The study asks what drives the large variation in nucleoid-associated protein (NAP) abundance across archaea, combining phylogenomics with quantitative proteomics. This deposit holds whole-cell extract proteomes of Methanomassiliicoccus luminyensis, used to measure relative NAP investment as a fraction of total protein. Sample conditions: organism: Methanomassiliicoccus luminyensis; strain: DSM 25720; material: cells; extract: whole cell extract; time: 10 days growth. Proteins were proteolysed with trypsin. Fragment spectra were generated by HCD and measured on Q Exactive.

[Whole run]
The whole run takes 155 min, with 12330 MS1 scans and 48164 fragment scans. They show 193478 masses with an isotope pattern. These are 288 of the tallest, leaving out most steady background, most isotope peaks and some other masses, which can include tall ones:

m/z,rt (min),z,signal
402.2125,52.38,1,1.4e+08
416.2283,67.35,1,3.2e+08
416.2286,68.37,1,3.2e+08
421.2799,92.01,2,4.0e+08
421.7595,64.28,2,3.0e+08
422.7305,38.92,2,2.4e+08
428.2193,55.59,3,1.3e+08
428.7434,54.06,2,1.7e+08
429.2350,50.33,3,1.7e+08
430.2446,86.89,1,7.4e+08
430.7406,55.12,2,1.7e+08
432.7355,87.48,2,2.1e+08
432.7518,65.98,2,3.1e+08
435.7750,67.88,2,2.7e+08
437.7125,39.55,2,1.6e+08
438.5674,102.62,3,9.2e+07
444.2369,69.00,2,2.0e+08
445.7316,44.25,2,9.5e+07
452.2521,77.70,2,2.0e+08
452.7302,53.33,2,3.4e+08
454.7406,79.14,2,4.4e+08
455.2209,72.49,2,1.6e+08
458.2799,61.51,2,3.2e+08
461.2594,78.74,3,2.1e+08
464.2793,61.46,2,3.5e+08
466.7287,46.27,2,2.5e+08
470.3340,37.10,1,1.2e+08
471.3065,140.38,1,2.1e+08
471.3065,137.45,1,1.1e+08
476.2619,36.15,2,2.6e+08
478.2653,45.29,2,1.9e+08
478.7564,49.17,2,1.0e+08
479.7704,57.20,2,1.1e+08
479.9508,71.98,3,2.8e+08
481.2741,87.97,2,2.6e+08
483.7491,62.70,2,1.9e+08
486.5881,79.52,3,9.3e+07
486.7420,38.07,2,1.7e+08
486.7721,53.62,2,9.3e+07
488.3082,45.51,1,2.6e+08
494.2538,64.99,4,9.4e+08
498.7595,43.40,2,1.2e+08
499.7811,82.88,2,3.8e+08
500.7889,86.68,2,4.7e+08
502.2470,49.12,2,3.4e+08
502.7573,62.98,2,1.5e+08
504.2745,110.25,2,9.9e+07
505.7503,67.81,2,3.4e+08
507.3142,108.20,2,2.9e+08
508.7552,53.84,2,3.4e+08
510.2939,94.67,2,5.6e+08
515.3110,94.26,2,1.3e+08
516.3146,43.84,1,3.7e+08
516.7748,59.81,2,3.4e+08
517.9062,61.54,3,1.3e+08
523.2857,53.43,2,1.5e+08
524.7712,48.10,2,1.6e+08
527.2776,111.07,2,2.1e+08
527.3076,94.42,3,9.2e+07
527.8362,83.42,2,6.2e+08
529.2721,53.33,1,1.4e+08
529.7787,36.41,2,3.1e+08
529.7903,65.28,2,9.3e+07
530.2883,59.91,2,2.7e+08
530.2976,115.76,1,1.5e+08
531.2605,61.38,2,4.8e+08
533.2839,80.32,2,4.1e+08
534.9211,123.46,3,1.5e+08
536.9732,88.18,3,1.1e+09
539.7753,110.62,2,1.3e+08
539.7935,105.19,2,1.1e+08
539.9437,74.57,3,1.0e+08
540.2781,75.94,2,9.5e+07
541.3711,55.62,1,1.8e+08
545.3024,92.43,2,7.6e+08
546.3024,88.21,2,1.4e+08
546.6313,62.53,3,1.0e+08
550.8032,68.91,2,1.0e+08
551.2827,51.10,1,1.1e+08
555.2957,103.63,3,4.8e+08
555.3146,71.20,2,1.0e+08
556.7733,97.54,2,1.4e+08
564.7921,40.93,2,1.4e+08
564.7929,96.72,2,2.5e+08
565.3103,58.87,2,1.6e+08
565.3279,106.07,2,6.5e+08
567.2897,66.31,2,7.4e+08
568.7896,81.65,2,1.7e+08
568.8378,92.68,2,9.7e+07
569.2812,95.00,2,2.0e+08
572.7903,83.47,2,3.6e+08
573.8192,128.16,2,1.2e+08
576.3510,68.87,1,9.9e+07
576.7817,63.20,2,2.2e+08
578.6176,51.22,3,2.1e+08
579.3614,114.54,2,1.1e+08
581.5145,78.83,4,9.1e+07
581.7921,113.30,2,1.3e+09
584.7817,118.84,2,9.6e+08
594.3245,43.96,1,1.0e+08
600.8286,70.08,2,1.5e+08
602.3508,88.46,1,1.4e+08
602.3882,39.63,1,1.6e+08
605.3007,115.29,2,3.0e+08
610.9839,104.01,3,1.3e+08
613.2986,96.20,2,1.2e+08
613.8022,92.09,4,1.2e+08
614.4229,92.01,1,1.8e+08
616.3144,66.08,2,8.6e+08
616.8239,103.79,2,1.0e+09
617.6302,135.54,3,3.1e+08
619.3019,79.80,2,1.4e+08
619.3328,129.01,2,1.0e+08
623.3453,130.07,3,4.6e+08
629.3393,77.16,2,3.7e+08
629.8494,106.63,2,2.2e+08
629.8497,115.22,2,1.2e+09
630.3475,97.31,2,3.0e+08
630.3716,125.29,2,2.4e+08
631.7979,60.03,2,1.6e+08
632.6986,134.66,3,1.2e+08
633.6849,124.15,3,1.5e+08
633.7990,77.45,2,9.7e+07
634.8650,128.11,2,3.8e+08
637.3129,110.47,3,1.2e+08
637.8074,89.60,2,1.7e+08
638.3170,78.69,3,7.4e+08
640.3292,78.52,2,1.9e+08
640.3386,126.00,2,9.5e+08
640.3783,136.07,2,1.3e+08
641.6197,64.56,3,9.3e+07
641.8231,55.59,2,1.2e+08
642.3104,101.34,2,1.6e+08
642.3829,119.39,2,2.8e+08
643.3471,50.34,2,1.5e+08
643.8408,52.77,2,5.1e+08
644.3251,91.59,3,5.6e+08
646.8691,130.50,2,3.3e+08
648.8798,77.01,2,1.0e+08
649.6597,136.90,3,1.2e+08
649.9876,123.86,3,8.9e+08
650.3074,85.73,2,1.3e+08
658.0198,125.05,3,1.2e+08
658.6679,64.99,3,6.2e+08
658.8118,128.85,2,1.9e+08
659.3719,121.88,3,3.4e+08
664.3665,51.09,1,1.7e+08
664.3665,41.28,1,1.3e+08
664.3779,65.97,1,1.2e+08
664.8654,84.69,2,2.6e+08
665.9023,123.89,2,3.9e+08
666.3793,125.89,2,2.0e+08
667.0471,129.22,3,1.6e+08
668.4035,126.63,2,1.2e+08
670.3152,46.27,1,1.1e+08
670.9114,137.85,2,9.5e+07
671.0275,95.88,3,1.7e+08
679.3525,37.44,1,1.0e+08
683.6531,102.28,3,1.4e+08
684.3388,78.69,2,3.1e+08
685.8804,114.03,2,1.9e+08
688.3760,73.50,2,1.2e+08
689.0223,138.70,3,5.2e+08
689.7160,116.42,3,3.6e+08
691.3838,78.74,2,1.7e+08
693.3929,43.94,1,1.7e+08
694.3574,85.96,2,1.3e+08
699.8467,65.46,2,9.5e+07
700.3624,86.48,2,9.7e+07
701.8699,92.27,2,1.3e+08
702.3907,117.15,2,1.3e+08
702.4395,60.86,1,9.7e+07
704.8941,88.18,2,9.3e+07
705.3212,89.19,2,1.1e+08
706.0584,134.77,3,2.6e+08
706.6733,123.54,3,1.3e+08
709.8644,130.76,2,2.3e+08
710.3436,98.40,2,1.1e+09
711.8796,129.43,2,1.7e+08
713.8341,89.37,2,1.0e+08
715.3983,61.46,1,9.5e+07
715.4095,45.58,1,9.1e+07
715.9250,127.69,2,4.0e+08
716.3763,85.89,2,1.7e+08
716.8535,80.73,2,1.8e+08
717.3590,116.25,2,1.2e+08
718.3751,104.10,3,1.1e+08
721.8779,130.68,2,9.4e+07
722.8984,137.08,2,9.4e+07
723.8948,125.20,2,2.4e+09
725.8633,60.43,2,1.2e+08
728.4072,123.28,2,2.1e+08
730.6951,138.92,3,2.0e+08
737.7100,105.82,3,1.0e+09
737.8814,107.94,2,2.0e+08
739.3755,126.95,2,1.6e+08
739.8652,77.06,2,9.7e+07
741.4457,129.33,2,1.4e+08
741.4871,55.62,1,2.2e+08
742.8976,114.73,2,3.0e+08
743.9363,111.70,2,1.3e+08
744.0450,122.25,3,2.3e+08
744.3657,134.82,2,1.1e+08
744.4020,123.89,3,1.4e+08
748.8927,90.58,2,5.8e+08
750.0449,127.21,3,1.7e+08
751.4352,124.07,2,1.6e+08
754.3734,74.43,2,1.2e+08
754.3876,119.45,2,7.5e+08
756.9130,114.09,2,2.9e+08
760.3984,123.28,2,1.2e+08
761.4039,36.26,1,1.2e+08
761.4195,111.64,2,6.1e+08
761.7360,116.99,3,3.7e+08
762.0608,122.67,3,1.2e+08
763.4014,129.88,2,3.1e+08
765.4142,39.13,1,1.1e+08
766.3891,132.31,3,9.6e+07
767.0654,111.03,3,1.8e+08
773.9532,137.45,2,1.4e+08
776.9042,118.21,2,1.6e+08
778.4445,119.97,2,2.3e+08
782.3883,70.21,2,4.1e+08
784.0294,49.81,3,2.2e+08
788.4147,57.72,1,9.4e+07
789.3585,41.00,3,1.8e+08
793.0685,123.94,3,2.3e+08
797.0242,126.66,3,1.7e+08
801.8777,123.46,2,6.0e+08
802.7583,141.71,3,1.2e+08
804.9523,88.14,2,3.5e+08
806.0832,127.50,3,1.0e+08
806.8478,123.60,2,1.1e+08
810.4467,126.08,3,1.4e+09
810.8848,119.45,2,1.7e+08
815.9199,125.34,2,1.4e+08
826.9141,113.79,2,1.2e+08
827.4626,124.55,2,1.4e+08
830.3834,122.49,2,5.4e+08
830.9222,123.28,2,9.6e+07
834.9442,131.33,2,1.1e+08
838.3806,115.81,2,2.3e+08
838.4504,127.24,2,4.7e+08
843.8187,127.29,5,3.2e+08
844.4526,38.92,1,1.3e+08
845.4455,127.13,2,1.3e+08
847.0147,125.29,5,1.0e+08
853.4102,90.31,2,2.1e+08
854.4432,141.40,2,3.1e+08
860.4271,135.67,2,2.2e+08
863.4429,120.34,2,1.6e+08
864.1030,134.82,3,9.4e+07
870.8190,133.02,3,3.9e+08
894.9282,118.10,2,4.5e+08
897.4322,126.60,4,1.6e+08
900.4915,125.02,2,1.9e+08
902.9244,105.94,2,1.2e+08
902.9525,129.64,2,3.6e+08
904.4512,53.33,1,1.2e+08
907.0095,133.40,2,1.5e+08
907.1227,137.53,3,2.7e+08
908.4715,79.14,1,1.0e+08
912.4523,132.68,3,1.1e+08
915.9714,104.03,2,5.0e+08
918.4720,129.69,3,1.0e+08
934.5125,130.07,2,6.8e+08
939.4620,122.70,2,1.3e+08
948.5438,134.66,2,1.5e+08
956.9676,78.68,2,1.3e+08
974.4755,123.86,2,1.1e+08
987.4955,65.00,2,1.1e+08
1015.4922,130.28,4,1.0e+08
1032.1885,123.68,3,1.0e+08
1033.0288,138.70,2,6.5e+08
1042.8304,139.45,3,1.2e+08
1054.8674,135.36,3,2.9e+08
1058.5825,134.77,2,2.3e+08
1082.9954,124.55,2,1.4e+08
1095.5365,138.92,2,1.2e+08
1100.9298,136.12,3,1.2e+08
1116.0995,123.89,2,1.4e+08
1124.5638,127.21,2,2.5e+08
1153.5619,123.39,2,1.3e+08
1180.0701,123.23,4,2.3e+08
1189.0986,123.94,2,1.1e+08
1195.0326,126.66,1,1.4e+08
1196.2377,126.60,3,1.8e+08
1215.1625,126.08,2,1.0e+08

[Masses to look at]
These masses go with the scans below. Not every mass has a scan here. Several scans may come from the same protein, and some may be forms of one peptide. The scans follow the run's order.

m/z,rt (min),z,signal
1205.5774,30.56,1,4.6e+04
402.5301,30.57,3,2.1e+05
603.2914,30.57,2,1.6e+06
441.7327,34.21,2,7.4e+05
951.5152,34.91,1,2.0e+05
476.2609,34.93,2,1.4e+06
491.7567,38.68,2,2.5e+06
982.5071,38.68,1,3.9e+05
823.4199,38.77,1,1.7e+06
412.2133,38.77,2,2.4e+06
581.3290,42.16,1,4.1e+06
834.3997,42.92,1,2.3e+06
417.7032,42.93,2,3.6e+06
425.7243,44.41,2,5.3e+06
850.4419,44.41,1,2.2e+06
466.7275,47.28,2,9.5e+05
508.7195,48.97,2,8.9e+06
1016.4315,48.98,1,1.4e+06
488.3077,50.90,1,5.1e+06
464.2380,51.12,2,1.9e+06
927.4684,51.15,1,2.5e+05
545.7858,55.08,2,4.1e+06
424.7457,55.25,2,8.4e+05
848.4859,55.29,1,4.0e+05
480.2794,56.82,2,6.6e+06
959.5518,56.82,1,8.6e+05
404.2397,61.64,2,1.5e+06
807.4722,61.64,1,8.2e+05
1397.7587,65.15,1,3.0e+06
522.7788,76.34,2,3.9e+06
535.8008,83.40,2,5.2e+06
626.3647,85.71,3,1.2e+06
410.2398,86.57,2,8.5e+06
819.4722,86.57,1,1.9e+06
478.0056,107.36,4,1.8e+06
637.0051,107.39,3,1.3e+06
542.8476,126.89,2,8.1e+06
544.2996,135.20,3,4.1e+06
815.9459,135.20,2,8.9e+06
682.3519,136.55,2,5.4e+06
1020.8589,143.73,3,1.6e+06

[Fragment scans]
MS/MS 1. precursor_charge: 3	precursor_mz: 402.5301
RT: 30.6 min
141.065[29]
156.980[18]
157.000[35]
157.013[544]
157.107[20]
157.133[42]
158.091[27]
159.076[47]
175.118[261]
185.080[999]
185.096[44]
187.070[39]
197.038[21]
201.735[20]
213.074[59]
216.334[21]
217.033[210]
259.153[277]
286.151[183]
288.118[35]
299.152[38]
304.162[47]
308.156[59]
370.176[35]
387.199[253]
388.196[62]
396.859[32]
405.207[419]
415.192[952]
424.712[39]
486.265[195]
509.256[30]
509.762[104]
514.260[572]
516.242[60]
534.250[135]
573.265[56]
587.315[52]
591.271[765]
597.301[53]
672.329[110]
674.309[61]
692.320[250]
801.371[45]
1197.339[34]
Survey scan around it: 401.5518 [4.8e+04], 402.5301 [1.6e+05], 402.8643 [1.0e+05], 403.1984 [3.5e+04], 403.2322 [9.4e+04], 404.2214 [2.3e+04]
Fragment ions: 175.118 = y1 +R; 304.162 = y2 +E; 405.207 = y3 +T; 534.250 = y4 +E; 591.271 = y5 +G; 692.320 = y6 +T; 286.151 = b2 +RE; 415.192 = b3 +E; 514.260 = b4 +V; 308.156 = b5(2+) +T; 672.329 = b6 +G; 801.371 = b7 +E; 157.107 = y1-18; 158.091 = y1-17; 516.242 = y4-18; 573.265 = y5-18; 674.309 = y6-18; 597.301 = b5-18; 299.152 = b5-18(2+); 387.199 = a3; 486.265 = a4; 141.065 = int. TG-18; 159.076 = int. TG; 187.070 = int. GE; 288.118 = int. TGE
Match: REEVTGETER - 99%
From: a variant or close relative of ATPase AAA (MMINT_17110, R9TC18, Methanomassiliicoccus intestinalis)

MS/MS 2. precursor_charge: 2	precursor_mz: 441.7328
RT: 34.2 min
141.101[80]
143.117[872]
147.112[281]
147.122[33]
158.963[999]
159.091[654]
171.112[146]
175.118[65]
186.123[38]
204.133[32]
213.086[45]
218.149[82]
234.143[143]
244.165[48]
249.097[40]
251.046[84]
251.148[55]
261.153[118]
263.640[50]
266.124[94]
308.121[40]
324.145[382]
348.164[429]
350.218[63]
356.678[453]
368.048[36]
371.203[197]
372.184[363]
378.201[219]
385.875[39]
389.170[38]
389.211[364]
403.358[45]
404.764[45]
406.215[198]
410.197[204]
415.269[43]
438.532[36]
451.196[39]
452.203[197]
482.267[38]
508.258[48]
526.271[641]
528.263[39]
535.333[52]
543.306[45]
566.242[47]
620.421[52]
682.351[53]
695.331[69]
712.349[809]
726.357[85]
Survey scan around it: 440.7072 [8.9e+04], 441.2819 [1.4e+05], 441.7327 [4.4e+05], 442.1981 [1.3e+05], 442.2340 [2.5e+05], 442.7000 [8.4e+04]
Fragment ions: nothing assigned
Match: not identified

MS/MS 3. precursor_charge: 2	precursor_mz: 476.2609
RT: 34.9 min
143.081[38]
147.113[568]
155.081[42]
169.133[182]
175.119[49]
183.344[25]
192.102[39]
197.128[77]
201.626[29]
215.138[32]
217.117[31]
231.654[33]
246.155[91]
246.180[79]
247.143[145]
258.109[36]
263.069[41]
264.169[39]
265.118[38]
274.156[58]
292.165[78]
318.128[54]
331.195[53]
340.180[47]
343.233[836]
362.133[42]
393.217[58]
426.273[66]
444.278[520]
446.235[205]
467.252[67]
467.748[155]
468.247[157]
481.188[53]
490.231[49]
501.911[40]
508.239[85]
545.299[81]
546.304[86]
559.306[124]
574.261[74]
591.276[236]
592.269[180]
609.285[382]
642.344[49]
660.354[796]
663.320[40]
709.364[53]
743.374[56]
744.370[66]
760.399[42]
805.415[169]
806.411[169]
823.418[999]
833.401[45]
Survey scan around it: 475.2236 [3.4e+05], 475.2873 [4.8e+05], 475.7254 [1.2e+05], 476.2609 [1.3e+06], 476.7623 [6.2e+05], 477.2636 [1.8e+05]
Fragment ions: 147.113 = y1 +K; 246.180 = y2 +V; 343.233 = y3 +P; 444.278 = y4 +T; 559.306 = y5 +D; 660.354 = y6 +T; 823.418 = y7 +Y; 292.165 = b2 +KY; 393.217 = b3 +T; 508.239 = b4 +D; 609.285 = b5 +T; 805.415 = b7 +PV; 426.273 = y4-18; 642.344 = y6-18; 274.156 = b2-18; 490.231 = b4-18; 591.276 = b5-18; 264.169 = a2; 467.252 = precursor-18(2+); 467.748 = precursor-17(2+); 169.133 = int. PV-28; 197.128 = int. PV; 265.118 = int. YT; 318.128 = int. TDT; 481.188 = int. YTDT; 468.247 = precursor-17(2+)+i; 806.411 = b7+i
Match: KYTDTPVK - 99%
From: Acetyl-CoA acetyltransferase (MMINT_15350, R9T7B6, Methanomassiliicoccus intestinalis)

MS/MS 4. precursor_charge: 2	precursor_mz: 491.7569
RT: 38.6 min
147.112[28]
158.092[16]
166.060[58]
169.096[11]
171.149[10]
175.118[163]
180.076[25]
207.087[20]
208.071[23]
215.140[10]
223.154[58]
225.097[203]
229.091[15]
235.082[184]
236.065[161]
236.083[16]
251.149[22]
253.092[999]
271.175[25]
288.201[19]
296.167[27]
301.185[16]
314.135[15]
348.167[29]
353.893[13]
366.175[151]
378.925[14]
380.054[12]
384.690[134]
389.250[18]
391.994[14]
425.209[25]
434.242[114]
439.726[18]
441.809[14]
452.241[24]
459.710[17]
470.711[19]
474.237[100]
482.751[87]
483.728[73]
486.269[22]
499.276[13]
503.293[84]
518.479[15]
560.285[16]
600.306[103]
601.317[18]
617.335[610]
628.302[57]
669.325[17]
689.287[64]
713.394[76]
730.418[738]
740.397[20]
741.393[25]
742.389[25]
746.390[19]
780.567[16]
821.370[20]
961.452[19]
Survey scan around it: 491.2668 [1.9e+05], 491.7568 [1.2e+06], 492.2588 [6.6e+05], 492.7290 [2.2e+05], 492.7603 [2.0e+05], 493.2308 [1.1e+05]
Fragment ions: 175.118 = y1 +R; 288.201 = y2 +I; 389.250 = y3 +T; 503.293 = y4 +N; 617.335 = y5 +N; 730.418 = y6 +L; 434.242 = y7(2+) +H; 253.092 = b2 +DH; 366.175 = b3 +L; 158.092 = y1-17; 271.175 = y2-17; 486.269 = y4-17; 600.306 = y5-17; 713.394 = y6-17; 235.082 = b2-18; 348.167 = b3-18; 225.097 = a2; 482.751 = precursor-18(2+); 215.140 = int. TI; 223.154 = int. HL-28; 229.091 = int. NN; 251.149 = int. HL; 236.083 = b2-18+i
Match: DHLNNTIR - 99%
From: Glutamate--tRNA ligase (gltX, R9TA89, Methanomassiliicoccus intestinalis)

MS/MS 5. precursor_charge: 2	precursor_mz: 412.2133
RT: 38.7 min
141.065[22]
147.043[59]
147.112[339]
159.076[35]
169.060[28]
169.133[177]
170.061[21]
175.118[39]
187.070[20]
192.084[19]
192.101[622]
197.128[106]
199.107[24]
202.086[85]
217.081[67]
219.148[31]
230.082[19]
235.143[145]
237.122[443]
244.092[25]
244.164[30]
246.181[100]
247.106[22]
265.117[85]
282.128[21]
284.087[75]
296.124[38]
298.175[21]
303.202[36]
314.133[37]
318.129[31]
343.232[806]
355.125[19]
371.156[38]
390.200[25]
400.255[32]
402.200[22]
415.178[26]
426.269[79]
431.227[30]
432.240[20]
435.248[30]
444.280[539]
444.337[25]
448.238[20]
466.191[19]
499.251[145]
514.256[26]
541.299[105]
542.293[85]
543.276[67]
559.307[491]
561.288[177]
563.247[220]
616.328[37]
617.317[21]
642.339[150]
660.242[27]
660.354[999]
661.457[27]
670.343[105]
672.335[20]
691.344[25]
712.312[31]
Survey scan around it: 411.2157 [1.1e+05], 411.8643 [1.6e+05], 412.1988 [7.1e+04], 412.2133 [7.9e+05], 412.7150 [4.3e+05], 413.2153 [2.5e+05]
Against scan 3, this peptide measures about 128.10 Da lighter. The peaks in common include that scan's y1, y2, y3, y4, y5 and y6. Shifted by that mass: that scan's b3 to 265.117 (b2 here).
Fragment ions: 147.112 = y1 +K; 246.181 = y2 +V; 343.232 = y3 +P; 444.280 = y4 +T; 559.307 = y5 +D; 660.354 = y6 +T; 265.117 = b2 +YT; 426.269 = y4-18; 541.299 = y5-18; 642.339 = y6-18; 247.106 = b2-18; 237.122 = a2; 169.133 = int. PV-28; 197.128 = int. PV; 199.107 = int. TP; 217.081 = int. TD; 296.124 = int. DTP-18; 298.175 = int. TPV; 314.133 = int. DTP; 318.129 = int. TDT; 415.178 = int. TDTP
Match: YTDTPVK - 99%
From: Acetyl-CoA acetyltransferase (MMINT_15350, R9T7B6, Methanomassiliicoccus intestinalis)

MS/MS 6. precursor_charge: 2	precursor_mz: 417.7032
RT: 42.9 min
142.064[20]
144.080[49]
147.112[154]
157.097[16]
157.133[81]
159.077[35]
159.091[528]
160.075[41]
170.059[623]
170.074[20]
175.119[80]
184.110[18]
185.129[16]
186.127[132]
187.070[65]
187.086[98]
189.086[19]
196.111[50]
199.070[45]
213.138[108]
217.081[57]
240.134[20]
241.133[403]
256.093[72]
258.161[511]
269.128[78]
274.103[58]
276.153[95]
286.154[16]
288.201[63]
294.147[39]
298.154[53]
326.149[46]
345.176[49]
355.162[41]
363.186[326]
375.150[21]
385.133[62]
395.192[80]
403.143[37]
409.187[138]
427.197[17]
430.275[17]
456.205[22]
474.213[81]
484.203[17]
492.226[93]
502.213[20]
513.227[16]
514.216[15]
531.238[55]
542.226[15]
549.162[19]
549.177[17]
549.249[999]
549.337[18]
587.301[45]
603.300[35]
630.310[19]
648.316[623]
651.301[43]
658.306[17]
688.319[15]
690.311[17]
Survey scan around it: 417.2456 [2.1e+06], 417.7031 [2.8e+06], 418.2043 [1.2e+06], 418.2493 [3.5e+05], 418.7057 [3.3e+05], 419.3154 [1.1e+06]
Fragment ions: 147.112 = y1 +K; 276.153 = y2 +E; 363.186 = y3 +S; 492.226 = y4 +E; 549.249 = y5 +G; 648.316 = y6 +V; 286.154 = b2 +WV; 345.176 = y3-18; 474.213 = y4-18; 531.238 = y5-18; 630.310 = y6-18; 258.161 = a2; 409.187 = precursor-17(2+); 157.097 = int. VG; 159.077 = int. GE-28; 187.070 = int. GE; 189.086 = int. ES-28; 199.070 = int. ES-18; 217.081 = int. ES; 256.093 = int. GES-18; 274.103 = int. GES; 403.143 = int. GESE; 159.091 = imm W
Match: WVGESEK - 99%
From: ATPase AAA (MMINT_17110, R9TC18, Methanomassiliicoccus intestinalis)

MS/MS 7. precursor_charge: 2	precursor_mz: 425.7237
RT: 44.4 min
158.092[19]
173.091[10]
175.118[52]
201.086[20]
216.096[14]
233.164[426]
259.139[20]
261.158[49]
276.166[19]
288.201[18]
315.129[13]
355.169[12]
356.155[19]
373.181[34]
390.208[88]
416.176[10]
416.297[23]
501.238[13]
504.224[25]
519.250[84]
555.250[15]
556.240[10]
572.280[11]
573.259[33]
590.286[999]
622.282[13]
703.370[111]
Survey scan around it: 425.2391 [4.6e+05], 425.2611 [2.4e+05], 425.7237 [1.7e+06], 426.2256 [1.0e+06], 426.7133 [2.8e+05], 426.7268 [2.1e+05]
Fragment ions: 175.118 = y1 +R; 276.166 = y2 +T; 390.208 = y3 +N; 519.250 = y4 +E; 590.286 = y5 +A; 703.370 = y6 +I; 261.158 = b2 +FI; 158.092 = y1-17; 259.139 = y2-17; 373.181 = y3-17; 501.238 = y4-18; 572.280 = y5-18; 573.259 = y5-17; 233.164 = a2; 173.091 = int. AE-28; 201.086 = int. AE; 216.096 = int. NT; 315.129 = int. AEN; 416.176 = int. AENT
Match: FIAENTR - 99%
From: Small ribosomal subunit protein uS3 (rps3p, R9T5I7, Methanomassiliicoccus intestinalis)

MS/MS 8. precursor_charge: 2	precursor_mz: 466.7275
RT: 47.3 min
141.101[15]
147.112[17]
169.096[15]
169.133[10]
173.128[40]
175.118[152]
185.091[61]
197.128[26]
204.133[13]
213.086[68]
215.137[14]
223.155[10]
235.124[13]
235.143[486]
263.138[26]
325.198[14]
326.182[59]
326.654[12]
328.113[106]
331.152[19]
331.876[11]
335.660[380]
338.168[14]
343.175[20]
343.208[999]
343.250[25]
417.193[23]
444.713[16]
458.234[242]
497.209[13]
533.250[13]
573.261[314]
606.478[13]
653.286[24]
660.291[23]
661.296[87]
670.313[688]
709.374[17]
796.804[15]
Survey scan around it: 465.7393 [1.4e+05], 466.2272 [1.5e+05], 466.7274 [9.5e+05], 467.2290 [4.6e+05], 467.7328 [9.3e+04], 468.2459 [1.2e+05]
Fragment ions: 175.118 = y1 +R; 343.208 = y3 +PA; 458.234 = y4 +D; 573.261 = y5 +D; 670.313 = y6 +P; 335.660 = y6(2+); 417.193 = y7(2+) +Y; 263.138 = b2 +VY; 325.198 = y3-18; 326.182 = y3-17; 653.286 = y6-17; 326.654 = y6-18(2+); 235.143 = a2; 141.101 = int. PA-28; 169.096 = int. PA; 185.091 = int. PD-28; 213.086 = int. PD; 328.113 = int. PDD
Match: VYPDDPAR - 99%
From: coenzyme-B sulfoethylthiotransferase (MMALV_04000, M9SBG6, Methanomethylophilus alvi)

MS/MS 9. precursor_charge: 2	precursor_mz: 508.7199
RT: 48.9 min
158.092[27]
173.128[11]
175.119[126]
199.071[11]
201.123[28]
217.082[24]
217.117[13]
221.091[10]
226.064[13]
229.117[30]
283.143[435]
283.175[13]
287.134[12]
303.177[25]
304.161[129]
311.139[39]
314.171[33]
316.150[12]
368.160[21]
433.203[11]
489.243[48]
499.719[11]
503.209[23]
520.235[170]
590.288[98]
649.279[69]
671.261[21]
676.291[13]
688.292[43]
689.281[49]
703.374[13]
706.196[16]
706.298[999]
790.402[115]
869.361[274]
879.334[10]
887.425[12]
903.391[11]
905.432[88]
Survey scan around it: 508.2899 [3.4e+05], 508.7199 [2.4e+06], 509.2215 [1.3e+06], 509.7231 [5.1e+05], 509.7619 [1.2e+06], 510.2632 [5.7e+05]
Fragment ions: 175.119 = y1 +R; 304.161 = y2 +E; 433.203 = y3 +E; 520.235 = y4 +S; 649.279 = y5 +E; 706.298 = y6 +G; 869.361 = y7 +Y; 311.139 = b2 +FY; 368.160 = b3 +G; 158.092 = y1-17; 287.134 = y2-17; 503.209 = y4-17; 688.292 = y6-18; 283.143 = a2; 199.071 = int. ES-18; 217.082 = int. ES; 221.091 = int. YG
Match: FYGESEER - 99%
From: ATPase AAA (MMINT_17110, R9TC18, Methanomassiliicoccus intestinalis)

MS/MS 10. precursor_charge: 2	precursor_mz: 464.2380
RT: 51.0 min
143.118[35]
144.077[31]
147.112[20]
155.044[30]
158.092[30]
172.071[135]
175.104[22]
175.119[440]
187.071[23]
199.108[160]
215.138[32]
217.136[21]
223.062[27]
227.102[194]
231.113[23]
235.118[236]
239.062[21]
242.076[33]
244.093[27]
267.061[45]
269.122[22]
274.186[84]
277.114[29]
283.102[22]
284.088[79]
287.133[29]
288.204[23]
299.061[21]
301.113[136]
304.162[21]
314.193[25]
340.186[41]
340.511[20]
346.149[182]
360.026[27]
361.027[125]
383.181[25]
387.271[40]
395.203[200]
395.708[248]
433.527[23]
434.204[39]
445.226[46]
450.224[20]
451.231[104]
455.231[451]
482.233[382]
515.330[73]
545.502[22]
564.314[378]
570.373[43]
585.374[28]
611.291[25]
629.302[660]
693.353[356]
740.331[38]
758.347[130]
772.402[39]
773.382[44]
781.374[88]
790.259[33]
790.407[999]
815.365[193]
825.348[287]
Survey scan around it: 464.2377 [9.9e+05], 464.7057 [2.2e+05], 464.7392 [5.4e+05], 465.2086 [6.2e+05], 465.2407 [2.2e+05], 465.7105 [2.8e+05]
Fragment ions: 175.119 = y1 +R; 304.162 = y2 +E; 451.231 = y3 +F; 564.314 = y4 +L; 693.353 = y5 +E; 790.407 = y6 +P; 395.708 = y6(2+); 235.118 = b2 +HP; 158.092 = y1-17; 287.133 = y2-17; 434.204 = y3-17; 772.402 = y6-18; 773.382 = y6-17; 346.149 = b3-18; 455.231 = precursor-18(2+); 199.108 = int. PE-28; 227.102 = int. PE; 340.186 = int. PEL
Match: HPELFER - 99%
From: ATPase AAA (MMINT_17110, R9TC18, Methanomassiliicoccus intestinalis)

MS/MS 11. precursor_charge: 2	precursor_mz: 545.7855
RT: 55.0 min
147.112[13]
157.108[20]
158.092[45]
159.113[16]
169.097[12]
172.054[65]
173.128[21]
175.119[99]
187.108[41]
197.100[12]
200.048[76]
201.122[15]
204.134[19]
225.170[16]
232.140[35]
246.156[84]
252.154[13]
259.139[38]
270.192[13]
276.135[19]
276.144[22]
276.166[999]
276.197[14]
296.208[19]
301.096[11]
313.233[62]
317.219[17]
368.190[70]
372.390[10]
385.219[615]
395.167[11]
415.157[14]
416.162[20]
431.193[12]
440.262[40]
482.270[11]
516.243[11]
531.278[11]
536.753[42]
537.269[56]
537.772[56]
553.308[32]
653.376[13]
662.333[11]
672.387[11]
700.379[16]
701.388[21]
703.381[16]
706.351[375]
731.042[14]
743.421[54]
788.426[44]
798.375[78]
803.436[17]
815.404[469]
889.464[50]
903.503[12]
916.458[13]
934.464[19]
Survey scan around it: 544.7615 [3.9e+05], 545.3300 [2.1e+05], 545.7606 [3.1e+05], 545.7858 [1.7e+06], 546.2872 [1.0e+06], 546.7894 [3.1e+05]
Fragment ions: 175.119 = y1 +R; 276.166 = y2 +T; 706.351 = y6; 934.464 = y8 +LD; 270.192 = b2 +RL; 385.219 = b3 +D; 482.270 = b4 +P; 553.308 = b5 +A; 700.379 = b6 +F; 815.404 = b7 +D; 916.458 = b8 +T; 157.108 = y1-18; 158.092 = y1-17; 259.139 = y2-17; 368.190 = b3-17; 798.375 = b7-17; 537.269 = precursor-17(2+); 169.097 = int. PA; 431.193 = int. DPAF; 537.772 = precursor-17(2+)+i
Match: RLDPAFDTR - 99%
From: HTH OST-type domain-containing protein (MMINT_00950, R9T443, Methanomassiliicoccus intestinalis)

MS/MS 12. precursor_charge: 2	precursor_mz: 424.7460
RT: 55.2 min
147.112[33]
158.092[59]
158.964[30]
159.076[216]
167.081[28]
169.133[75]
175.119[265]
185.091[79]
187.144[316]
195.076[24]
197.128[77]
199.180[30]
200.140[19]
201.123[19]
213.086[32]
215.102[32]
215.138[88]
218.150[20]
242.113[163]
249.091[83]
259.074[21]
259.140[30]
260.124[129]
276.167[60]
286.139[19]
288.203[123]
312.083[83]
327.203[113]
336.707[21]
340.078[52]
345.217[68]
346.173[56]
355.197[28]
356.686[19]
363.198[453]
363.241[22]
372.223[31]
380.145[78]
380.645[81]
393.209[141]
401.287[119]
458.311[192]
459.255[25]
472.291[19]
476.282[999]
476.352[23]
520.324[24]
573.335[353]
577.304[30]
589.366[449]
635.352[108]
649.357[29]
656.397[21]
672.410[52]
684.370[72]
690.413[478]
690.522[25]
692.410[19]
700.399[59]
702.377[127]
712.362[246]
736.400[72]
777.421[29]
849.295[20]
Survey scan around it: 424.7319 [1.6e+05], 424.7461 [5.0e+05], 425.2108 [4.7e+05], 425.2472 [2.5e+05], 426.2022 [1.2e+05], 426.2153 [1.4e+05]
Fragment ions: 175.119 = y1 +R; 276.167 = y2 +T; 363.198 = y3 +S; 476.282 = y4 +L; 589.366 = y5 +L; 690.413 = y6 +T; 159.076 = b2 +SA; 260.124 = b3 +T; 158.092 = y1-17; 259.140 = y2-17; 346.173 = y3-17; 459.255 = y4-17; 672.410 = y6-18; 336.707 = y6-18(2+); 372.223 = y7-18(2+); 242.113 = b3-18; 355.197 = b4-18; 187.144 = int. TL-28; 197.128 = int. TL-18; 201.123 = int. LS; 215.138 = int. TL
Match: SATLLSTR - 98%
From: Transcription termination factor FttA (fttA, R9T7G5, Methanomassiliicoccus intestinalis)

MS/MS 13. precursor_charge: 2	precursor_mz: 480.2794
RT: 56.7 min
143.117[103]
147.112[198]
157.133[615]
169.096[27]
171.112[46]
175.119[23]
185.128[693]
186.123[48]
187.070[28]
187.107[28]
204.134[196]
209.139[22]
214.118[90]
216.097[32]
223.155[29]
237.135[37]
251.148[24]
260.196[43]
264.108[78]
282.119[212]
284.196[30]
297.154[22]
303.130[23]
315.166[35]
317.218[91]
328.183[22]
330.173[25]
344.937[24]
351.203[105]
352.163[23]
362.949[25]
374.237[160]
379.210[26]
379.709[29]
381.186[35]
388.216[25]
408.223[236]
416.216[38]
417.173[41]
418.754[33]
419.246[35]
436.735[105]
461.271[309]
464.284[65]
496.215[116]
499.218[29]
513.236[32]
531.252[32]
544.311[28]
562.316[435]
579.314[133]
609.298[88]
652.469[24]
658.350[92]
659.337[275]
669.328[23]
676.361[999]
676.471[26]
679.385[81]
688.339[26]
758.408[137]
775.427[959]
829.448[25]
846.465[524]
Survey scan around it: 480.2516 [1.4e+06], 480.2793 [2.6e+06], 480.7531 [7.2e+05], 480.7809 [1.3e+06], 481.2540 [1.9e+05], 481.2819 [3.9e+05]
Fragment ions: 147.112 = y1 +K; 260.196 = y2 +L; 317.218 = y3 +G; 374.237 = y4 +G; 461.271 = y5 +S; 562.316 = y6 +T; 676.361 = y7 +N; 775.427 = y8 +V; 388.216 = y8(2+); 846.465 = y9 +A; 185.128 = b2 +LA; 284.196 = b3 +V; 544.311 = y6-18; 658.350 = y7-18; 659.337 = y7-17; 330.173 = y7-17(2+); 758.408 = y8-17; 379.210 = y8-18(2+); 157.133 = a2; 143.117 = int. AV-28; 171.112 = int. AV; 186.123 = int. VN-28; 214.118 = int. VN; 216.097 = int. NT; 297.154 = int. VNT-18; 303.130 = int. NTS; 315.166 = int. VNT
Match: LAVNTSGGLK - 98%
From: Acetyl-CoA acetyltransferase (MMINT_15350, R9T7B6, Methanomassiliicoccus intestinalis)

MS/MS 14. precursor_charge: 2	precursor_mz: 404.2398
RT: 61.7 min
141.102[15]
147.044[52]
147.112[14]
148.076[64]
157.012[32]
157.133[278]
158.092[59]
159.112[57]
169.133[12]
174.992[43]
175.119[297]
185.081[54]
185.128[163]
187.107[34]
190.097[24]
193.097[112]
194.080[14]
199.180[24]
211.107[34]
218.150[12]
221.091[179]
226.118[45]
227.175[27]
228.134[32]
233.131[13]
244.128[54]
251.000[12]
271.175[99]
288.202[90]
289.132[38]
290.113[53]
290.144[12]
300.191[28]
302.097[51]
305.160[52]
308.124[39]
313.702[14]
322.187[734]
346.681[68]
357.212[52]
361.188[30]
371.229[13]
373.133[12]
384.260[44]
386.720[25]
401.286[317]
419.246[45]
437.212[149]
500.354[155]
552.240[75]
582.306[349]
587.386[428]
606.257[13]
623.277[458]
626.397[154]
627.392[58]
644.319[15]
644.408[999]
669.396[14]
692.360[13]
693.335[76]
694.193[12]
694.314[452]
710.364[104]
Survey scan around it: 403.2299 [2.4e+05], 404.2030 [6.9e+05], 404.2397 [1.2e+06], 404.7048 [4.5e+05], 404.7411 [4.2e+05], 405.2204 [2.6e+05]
Fragment ions: 175.119 = y1 +R; 288.202 = y2 +I; 401.286 = y3 +I; 500.354 = y4 +V; 587.386 = y5 +S; 644.408 = y6 +G; 221.091 = b2 +YG; 308.124 = b3 +S; 158.092 = y1-17; 271.175 = y2-17; 384.260 = y3-17; 626.397 = y6-18; 313.702 = y6-18(2+); 290.113 = b3-18; 193.097 = a2; 159.112 = int. SV-28; 187.107 = int. SV; 199.180 = int. II-28; 226.118 = int. GSV-18; 227.175 = int. II; 244.128 = int. GSV; 300.191 = int. SVI; 357.212 = int. GSVI
Match: YGSVIIR - 99%
From: HTH OST-type domain-containing protein (MMINT_00950, R9T443, Methanomassiliicoccus intestinalis)

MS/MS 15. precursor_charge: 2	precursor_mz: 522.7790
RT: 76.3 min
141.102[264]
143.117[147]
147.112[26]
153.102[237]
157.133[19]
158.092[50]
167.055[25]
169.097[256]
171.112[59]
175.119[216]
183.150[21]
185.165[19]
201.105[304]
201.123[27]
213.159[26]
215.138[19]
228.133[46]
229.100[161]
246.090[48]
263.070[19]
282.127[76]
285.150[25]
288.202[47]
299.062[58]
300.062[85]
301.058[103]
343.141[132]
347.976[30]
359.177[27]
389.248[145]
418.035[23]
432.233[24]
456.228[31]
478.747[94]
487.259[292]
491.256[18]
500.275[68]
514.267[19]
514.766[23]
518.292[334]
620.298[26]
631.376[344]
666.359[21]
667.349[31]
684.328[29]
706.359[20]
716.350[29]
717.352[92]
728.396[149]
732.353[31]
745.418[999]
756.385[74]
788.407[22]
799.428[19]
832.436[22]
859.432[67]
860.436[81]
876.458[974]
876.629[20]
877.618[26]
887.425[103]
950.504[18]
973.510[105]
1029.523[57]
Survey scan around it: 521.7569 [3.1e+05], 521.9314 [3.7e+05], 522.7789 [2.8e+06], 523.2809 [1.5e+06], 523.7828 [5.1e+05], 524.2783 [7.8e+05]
Fragment ions: 175.119 = y1 +R; 288.202 = y2 +I; 389.248 = y3 +T; 518.292 = y4 +E; 631.376 = y5 +L; 745.418 = y6 +N; 876.458 = y7 +M; 973.510 = y8 +P; 487.259 = y8(2+); 169.097 = b2 +AP; 158.092 = y1-17; 728.396 = y6-17; 859.432 = y7-17; 478.747 = y8-17(2+); 282.127 = b3-18; 141.102 = a2; 514.267 = precursor-17(2+); 201.105 = int. PM-28; 215.138 = int. TI; 228.133 = int. NL; 229.100 = int. PM; 246.090 = int. MN; 343.141 = int. PMN; 456.228 = int. PMNL; 514.766 = precursor-17(2+)+i
Match: APMNLETIR - 99%
From: Transcription termination factor FttA (fttA, R9T7G5, Methanomassiliicoccus intestinalis)

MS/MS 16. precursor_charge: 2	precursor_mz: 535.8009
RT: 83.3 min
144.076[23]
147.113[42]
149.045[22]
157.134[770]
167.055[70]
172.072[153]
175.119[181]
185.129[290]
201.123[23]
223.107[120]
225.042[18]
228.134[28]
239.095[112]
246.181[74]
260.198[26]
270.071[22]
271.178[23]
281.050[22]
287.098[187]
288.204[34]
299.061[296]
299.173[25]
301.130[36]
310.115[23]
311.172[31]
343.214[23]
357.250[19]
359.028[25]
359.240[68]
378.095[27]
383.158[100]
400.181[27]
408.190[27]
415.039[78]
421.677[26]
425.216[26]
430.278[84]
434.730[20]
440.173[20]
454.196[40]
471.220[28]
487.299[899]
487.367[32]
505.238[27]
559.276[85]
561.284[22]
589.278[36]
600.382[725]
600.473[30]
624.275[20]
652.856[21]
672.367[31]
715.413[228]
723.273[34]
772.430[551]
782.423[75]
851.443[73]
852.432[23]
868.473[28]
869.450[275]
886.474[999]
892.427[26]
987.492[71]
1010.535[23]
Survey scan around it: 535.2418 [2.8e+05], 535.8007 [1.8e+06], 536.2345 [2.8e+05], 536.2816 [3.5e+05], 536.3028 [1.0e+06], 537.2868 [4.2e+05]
Fragment ions: 175.119 = y1 +R; 288.204 = y2 +L; 359.240 = y3 +A; 430.278 = y4 +A; 487.299 = y5 +G; 600.382 = y6 +I; 715.413 = y7 +D; 772.430 = y8 +G; 886.474 = y9 +N; 185.129 = b2 +AL; 299.173 = b3 +N; 471.220 = b5 +GD; 869.450 = y9-17; 454.196 = b5-17; 157.134 = a2; 271.178 = a3; 144.076 = int. NG-28; 172.072 = int. NG; 228.134 = int. LN; 287.098 = int. NGD; 400.181 = int. LNGD
Match: ALNGDIGAALR - 99%
From: HTH OST-type domain-containing protein (MMINT_00950, R9T443, Methanomassiliicoccus intestinalis)

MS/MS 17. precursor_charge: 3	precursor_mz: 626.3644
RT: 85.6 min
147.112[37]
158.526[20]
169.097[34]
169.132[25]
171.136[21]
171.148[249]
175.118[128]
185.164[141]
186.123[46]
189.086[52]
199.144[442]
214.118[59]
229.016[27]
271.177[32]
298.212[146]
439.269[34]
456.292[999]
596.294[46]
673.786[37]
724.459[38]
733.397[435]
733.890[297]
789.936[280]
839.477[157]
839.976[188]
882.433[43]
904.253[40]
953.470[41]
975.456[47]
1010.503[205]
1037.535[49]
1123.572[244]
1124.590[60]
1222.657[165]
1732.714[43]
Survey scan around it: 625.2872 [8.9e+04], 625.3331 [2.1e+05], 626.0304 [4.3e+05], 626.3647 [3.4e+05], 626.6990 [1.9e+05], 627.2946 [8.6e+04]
Fragment ions: 175.118 = y1 +R; 456.292 = y4 +PAL; 733.397 = y14(2+); 789.936 = y15(2+) +I; 839.477 = y16(2+) +V; 199.144 = b2 +VV; 298.212 = b3 +V; 271.177 = y2-17; 439.269 = y4-17; 171.148 = a2; 169.097 = int. PA; 839.976 = y16(2+)+i
Match: VVVIGATNRPNAIDPALR via the M+1 peak - 85%
From: ATPase AAA (MMINT_17110, R9TC18, Methanomassiliicoccus intestinalis)

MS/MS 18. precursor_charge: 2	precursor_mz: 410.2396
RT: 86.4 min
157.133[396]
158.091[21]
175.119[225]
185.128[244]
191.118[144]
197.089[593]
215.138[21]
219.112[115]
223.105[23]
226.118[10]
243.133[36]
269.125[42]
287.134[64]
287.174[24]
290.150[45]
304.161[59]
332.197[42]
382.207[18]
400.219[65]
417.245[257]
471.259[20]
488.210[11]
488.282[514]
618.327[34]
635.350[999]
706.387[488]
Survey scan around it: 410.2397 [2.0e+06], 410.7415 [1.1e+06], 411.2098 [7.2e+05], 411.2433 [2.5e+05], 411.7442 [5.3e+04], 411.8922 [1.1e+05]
Fragment ions: 175.119 = y1 +R; 304.161 = y2 +E; 417.245 = y3 +L; 488.282 = y4 +A; 635.350 = y5 +F; 706.387 = y6 +A; 185.128 = b2 +LA; 332.197 = b3 +F; 158.091 = y1-17; 287.134 = y2-17; 400.219 = y3-17; 471.259 = y4-17; 618.327 = y5-17; 157.133 = a2; 191.118 = int. AF-28; 215.138 = int. LE-28; 219.112 = int. AF; 243.133 = int. LE; 290.150 = int. AFA
Match: LAFALER - 99%
From: Small ribosomal subunit protein uS3 (rps3p, R9T5I7, Methanomassiliicoccus intestinalis)

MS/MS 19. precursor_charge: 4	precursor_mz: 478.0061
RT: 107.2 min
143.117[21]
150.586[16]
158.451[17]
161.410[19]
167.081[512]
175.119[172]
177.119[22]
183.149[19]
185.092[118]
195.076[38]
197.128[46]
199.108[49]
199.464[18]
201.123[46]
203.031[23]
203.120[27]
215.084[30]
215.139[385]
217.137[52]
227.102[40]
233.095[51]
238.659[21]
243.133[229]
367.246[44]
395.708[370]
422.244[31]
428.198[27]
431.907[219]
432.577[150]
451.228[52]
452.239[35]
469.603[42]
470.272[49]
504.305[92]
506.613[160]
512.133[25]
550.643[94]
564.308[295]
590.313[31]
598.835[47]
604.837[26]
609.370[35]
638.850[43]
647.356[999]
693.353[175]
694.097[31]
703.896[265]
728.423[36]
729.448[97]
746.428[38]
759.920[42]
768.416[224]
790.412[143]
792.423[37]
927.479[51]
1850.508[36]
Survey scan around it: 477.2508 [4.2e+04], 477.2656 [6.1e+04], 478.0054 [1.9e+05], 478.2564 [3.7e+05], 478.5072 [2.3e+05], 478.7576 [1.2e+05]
Relative to scan 10, the neutral mass is about 981.53 Da heavier. Recurring here: that scan's y1, y3, y4, y5, y6 and y6(2+).
Fragment ions: 175.119 = y1 +R; 451.228 = y3 +FE; 564.308 = y4 +L; 693.353 = y5 +E; 790.412 = y6 +P; 395.708 = y6(2+); 927.479 = y7 +H; 598.835 = y9(2+) +LR; 647.356 = y10(2+) +P; 431.907 = y10(3+); 703.896 = y11(2+) +L; 469.603 = y11(3+); 768.416 = y12(2+) +E; 590.313 = y9-17(2+); 638.850 = y10-17(2+); 759.920 = y12-17(2+); 233.095 = a2; 199.108 = int. PE-28; 215.139 = int. IE-28; 227.102 = int. PE; 243.133 = int. IE; 367.246 = int. PLR; 504.305 = int. PLRH
Match: EMIELPLRHPELFER - 99%
From: ATPase AAA (MMINT_17110, R9TC18, Methanomassiliicoccus intestinalis)

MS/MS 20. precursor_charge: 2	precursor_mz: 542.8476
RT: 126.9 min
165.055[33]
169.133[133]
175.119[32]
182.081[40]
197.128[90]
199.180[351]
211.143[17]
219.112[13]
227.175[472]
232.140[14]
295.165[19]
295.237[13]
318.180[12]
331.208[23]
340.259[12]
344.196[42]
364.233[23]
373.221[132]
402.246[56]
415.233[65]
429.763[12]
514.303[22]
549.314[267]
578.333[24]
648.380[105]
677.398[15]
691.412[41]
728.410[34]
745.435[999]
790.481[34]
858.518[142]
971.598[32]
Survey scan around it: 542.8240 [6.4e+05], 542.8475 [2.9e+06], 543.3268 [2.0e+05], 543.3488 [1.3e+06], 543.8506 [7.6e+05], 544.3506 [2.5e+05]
Fragment ions: 175.119 = y1 +R; 232.140 = y2 +G; 331.208 = y3 +V; 402.246 = y4 +A; 549.314 = y5 +F; 648.380 = y6 +V; 745.435 = y7 +P; 373.221 = y7(2+); 858.518 = y8 +I; 429.763 = y8(2+); 971.598 = y9 +L; 227.175 = b2 +IL; 340.259 = b3 +I; 728.410 = y7-17; 199.180 = a2; 169.133 = int. PV-28; 197.128 = int. PV; 211.143 = int. IP; 219.112 = int. FA; 318.180 = int. VFA; 344.196 = int. PVF; 415.233 = int. PVFA; 514.303 = int. PVFAV
Match: ILIPVFAVGR - 99%
From: Transcription termination factor FttA (fttA, R9T7G5, Methanomassiliicoccus intestinalis)

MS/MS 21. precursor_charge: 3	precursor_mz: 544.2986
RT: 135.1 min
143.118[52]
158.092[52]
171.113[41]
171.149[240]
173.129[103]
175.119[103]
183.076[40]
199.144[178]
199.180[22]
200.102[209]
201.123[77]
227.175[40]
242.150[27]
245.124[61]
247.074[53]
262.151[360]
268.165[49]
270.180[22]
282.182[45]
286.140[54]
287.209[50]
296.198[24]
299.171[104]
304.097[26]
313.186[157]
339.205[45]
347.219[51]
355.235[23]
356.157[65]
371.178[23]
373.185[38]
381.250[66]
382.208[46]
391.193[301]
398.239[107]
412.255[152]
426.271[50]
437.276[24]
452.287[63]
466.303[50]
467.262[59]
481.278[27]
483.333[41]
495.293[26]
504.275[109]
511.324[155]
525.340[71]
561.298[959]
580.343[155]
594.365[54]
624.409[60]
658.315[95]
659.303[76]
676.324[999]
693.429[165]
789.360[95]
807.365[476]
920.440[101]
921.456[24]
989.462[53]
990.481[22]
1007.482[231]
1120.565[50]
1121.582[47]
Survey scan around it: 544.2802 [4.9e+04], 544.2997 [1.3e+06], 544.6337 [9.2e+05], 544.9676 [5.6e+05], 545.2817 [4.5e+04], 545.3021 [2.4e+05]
Fragment ions: 175.119 = y1 +R; 807.365 = y7; 1007.482 = y9 +SL; 1120.565 = y10 +L; 199.144 = b2 +VV; 270.180 = b3 +A; 398.239 = b4 +Q; 511.324 = b5 +L; 624.409 = b6 +L; 158.092 = y1-17; 789.360 = y7-18; 693.429 = b7-18; 171.149 = a2; 286.140 = int. DGL; 299.171 = int. VAQ; 313.186 = int. AQL; 355.235 = int. QLL; 412.255 = int. VAQL; 426.271 = int. AQLL
Match: VVAQLLSLM[Oxidation]DGLEAR - 99%
From: ATPase AAA (MMINT_17110, R9TC18, Methanomassiliicoccus intestinalis)

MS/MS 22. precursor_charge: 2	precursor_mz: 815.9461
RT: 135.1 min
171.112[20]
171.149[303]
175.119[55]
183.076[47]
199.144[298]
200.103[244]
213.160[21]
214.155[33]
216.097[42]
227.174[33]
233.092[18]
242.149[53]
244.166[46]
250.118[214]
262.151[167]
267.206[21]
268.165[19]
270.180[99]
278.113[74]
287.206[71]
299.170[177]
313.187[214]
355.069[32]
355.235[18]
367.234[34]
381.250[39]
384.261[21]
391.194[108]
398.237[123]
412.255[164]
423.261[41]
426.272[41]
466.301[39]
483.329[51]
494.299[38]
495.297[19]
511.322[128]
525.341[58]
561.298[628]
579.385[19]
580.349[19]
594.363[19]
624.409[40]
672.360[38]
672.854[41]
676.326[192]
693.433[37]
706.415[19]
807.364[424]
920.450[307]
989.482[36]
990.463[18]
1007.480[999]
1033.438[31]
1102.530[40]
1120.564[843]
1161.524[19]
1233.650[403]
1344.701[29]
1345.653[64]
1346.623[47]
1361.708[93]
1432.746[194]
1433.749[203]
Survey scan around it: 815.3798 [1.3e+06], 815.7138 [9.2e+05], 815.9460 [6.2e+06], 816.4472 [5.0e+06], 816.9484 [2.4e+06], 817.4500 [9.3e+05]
The same neutral mass as scan 21, at another charge and at about the same time. The peaks in common include scan 21's b3, b4, b5, b6, y1, y7, y9 and y10.
Fragment ions: 175.119 = y1 +R; 807.364 = y7; 920.450 = y8 +L; 1007.480 = y9 +S; 1120.564 = y10 +L; 1233.650 = y11 +L; 1361.708 = y12 +Q; 1432.746 = y13 +A; 199.144 = b2 +VV; 270.180 = b3 +A; 398.237 = b4 +Q; 511.322 = b5 +L; 624.409 = b6 +L; 990.463 = y9-17; 494.299 = b5-17; 693.433 = b7-18; 171.149 = a2; 483.329 = a5; 171.112 = int. VA; 200.103 = int. AQ; 214.155 = int. QL-28; 227.174 = int. LL; 242.149 = int. QL; 299.170 = int. VAQ; 313.187 = int. AQL; 355.235 = int. QLL; 412.255 = int. VAQL; 426.272 = int. AQLL; 1433.749 = y13+i
Match: VVAQLLSLM[Oxidation]DGLEAR - 99%
From: ATPase AAA (MMINT_17110, R9TC18, Methanomassiliicoccus intestinalis)

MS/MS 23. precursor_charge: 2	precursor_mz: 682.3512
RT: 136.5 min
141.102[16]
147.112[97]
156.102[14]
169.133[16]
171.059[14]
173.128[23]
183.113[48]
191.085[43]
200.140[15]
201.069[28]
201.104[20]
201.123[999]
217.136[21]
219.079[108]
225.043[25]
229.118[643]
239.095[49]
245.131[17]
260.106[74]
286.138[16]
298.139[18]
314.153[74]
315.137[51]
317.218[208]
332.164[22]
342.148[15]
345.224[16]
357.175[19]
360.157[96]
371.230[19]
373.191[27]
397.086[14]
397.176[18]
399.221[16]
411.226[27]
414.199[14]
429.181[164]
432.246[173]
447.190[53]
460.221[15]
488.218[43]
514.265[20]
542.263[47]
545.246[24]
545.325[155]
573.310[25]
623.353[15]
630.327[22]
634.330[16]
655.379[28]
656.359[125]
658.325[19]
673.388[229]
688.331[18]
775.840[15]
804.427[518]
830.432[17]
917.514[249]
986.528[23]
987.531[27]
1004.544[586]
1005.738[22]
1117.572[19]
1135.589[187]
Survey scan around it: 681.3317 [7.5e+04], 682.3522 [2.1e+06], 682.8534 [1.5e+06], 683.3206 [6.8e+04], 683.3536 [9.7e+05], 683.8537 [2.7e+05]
Fragment ions: 147.112 = y1 +K; 317.218 = y3 +GI; 432.246 = y4 +D; 545.325 = y5 +L; 673.388 = y6 +Q; 804.427 = y7 +M; 917.514 = y8 +L; 1004.544 = y9 +S; 1135.589 = y10 +M; 229.118 = b2 +DL; 360.157 = b3 +M; 447.190 = b4 +S; 655.379 = y6-18; 656.359 = y6-17; 986.528 = y9-18; 1117.572 = y10-18; 342.148 = b3-18; 429.181 = b4-18; 542.263 = b5-18; 201.123 = a2; 332.164 = a3; 191.085 = int. MS-28; 201.069 = int. MS-18; 217.136 = int. LM-28; 219.079 = int. MS; 245.131 = int. LM; 260.106 = int. MQ; 286.138 = int. LDG; 357.175 = int. QLD; 373.191 = int. LMQ; 399.221 = int. LDGI; 414.199 = int. QLDG; 460.221 = int. SLMQ; 488.218 = int. MQLD; 987.531 = y9-18+i
Match: DLMSLMQLDGIK - 99%
From: Transcription termination factor FttA (fttA, R9T7G5, Methanomassiliicoccus intestinalis)

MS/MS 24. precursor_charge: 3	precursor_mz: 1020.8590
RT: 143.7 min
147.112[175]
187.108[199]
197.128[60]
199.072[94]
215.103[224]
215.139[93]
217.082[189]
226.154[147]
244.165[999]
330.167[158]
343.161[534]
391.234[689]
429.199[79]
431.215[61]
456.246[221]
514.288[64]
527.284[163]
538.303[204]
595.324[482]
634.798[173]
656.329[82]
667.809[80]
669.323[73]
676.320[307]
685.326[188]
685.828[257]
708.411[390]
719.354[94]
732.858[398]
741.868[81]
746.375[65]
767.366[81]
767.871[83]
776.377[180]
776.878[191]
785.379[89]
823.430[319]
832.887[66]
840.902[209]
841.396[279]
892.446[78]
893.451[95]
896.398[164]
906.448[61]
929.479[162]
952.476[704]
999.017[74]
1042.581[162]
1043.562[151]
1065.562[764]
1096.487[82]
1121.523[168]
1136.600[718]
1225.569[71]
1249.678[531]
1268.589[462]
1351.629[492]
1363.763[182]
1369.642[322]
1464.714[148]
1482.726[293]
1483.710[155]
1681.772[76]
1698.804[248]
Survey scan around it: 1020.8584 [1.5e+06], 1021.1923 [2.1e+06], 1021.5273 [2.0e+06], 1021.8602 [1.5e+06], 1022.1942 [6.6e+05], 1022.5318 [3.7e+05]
Fragment ions: 147.112 = y1 +K; 244.165 = y2 +P; 391.234 = y3 +F; 538.303 = y4 +F; 595.324 = y5 +G; 708.411 = y6 +L; 823.430 = y7 +D; 952.476 = y8 +E; 1065.562 = y9 +I; 1136.600 = y10 +A; 1249.678 = y11 +L; 215.103 = b2 +DV; 343.161 = b3 +Q; 456.246 = b4 +I; 527.284 = b5 +A; 656.329 = b6 +E; 892.446 = b8 +VH; 1121.523 = b10 +DN; 1268.589 = b11 +F; 634.798 = b11(2+); 1369.642 = b12 +T; 685.326 = b12(2+); 1482.726 = b13 +I; 741.868 = b13(2+); 785.379 = b14(2+) +S; 1698.804 = b15 +E; 906.448 = b16(2+) +I; 226.154 = y2-18; 1351.629 = b12-18; 676.320 = b12-18(2+); 1464.714 = b13-18; 732.858 = b13-18(2+); 776.377 = b14-18(2+); 776.878 = b14-17(2+); 1681.772 = b15-17; 840.902 = b15-18(2+); 841.396 = b15-17(2+); 187.108 = a2; 197.128 = int. TI-18; 199.072 = int. SE-18; 215.139 = int. TI; 217.082 = int. SE; 330.167 = int. ISE; 429.199 = int. AIED; 431.215 = int. TISE; 685.828 = b12(2+)+i
Match: DVQIAEVHDNFTISEILAIEDLGFFPK - 99%
From: Acetyl-CoA acetyltransferase (MMINT_15350, R9T7B6, Methanomassiliicoccus intestinalis)

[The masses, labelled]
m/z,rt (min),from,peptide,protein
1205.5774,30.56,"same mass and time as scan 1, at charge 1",REEVTGETER,a variant or close relative of ATPase AAA (R9TC18)
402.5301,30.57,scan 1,REEVTGETER,a variant or close relative of ATPase AAA (R9TC18)
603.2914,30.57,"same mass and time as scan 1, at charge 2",REEVTGETER,a variant or close relative of ATPase AAA (R9TC18)
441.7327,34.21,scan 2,unassigned,-
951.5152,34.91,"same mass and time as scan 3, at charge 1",KYTDTPVK,Acetyl-CoA acetyltransferase (R9T7B6)
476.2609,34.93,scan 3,KYTDTPVK,Acetyl-CoA acetyltransferase (R9T7B6)
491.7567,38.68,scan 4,DHLNNTIR,gltX
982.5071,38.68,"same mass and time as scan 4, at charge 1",DHLNNTIR,gltX
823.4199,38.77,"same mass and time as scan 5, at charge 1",YTDTPVK,Acetyl-CoA acetyltransferase (R9T7B6)
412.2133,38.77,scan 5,YTDTPVK,Acetyl-CoA acetyltransferase (R9T7B6)
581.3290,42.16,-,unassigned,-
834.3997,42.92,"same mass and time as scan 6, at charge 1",WVGESEK,ATPase AAA (R9TC18)
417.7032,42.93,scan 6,WVGESEK,ATPase AAA (R9TC18)
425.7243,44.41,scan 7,FIAENTR,rps3p
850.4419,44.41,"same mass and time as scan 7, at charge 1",FIAENTR,rps3p
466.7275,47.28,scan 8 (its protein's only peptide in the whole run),VYPDDPAR,coenzyme-B sulfoethylthiotransferase (M9SBG6) (rests on one peptide)
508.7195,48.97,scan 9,FYGESEER,ATPase AAA (R9TC18)
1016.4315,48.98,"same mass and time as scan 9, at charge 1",FYGESEER,ATPase AAA (R9TC18)
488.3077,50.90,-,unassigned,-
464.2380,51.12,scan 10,HPELFER,ATPase AAA (R9TC18)
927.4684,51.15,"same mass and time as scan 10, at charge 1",HPELFER,ATPase AAA (R9TC18)
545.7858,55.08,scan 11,RLDPAFDTR,HTH OST-type domain-containing protein (R9T443)
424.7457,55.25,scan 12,SATLLSTR,fttA
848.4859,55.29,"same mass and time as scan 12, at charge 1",SATLLSTR,fttA
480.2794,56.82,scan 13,LAVNTSGGLK,Acetyl-CoA acetyltransferase (R9T7B6)
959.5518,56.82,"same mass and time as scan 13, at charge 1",LAVNTSGGLK,Acetyl-CoA acetyltransferase (R9T7B6)
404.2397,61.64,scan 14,YGSVIIR,HTH OST-type domain-containing protein (R9T443)
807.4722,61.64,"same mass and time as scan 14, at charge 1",YGSVIIR,HTH OST-type domain-containing protein (R9T443)
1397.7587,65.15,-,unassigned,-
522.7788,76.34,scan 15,APMNLETIR,fttA
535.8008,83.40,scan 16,ALNGDIGAALR,HTH OST-type domain-containing protein (R9T443)
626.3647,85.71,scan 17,VVVIGATNRPNAIDPALR via the M+1 peak,ATPase AAA (R9TC18)
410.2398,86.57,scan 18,LAFALER,rps3p
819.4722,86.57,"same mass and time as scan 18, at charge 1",LAFALER,rps3p
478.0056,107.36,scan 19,EMIELPLRHPELFER,ATPase AAA (R9TC18)
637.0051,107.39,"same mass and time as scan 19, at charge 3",EMIELPLRHPELFER,ATPase AAA (R9TC18)
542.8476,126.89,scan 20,ILIPVFAVGR,fttA
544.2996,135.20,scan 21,VVAQLLSLM[Oxidation]DGLEAR,ATPase AAA (R9TC18)
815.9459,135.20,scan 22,VVAQLLSLM[Oxidation]DGLEAR,ATPase AAA (R9TC18)
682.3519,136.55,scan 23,DLMSLMQLDGIK,fttA
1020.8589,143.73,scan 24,DVQIAEVHDNFTISEILAIEDLGFFPK,Acetyl-CoA acetyltransferase (R9T7B6)

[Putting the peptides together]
- Scans 1, 6, 9, 10, 17, 19, 21 and 22: 7 peptides of ATPase AAA (MMINT_17110, R9TC18, Methanomassiliicoccus intestinalis) or of its close relatives.
- Scans 3, 5, 13 and 24: 4 peptides of Acetyl-CoA acetyltransferase (MMINT_15350, R9T7B6, Methanomassiliicoccus intestinalis). These scans cover residues 230-237, 279-305 and 323-332 of its 389 residues.
- Scans 7 and 18: 2 peptides of Small ribosomal subunit protein uS3 (rps3p, R9T5I7, Methanomassiliicoccus intestinalis). These scans cover residues 7-13 and 99-105 of its 263 residues.
- Scans 11, 14 and 16: 3 peptides of HTH OST-type domain-containing protein (MMINT_00950, R9T443, Methanomassiliicoccus intestinalis). These scans cover residues 35-41 and 196-215 of its 476 residues.
- Scans 12, 15, 20 and 23: 4 peptides of Transcription termination factor FttA (fttA, R9T7G5, Methanomassiliicoccus intestinalis). These scans cover residues 195-202, 270-281, 410-419 and 625-633 of its 635 residues.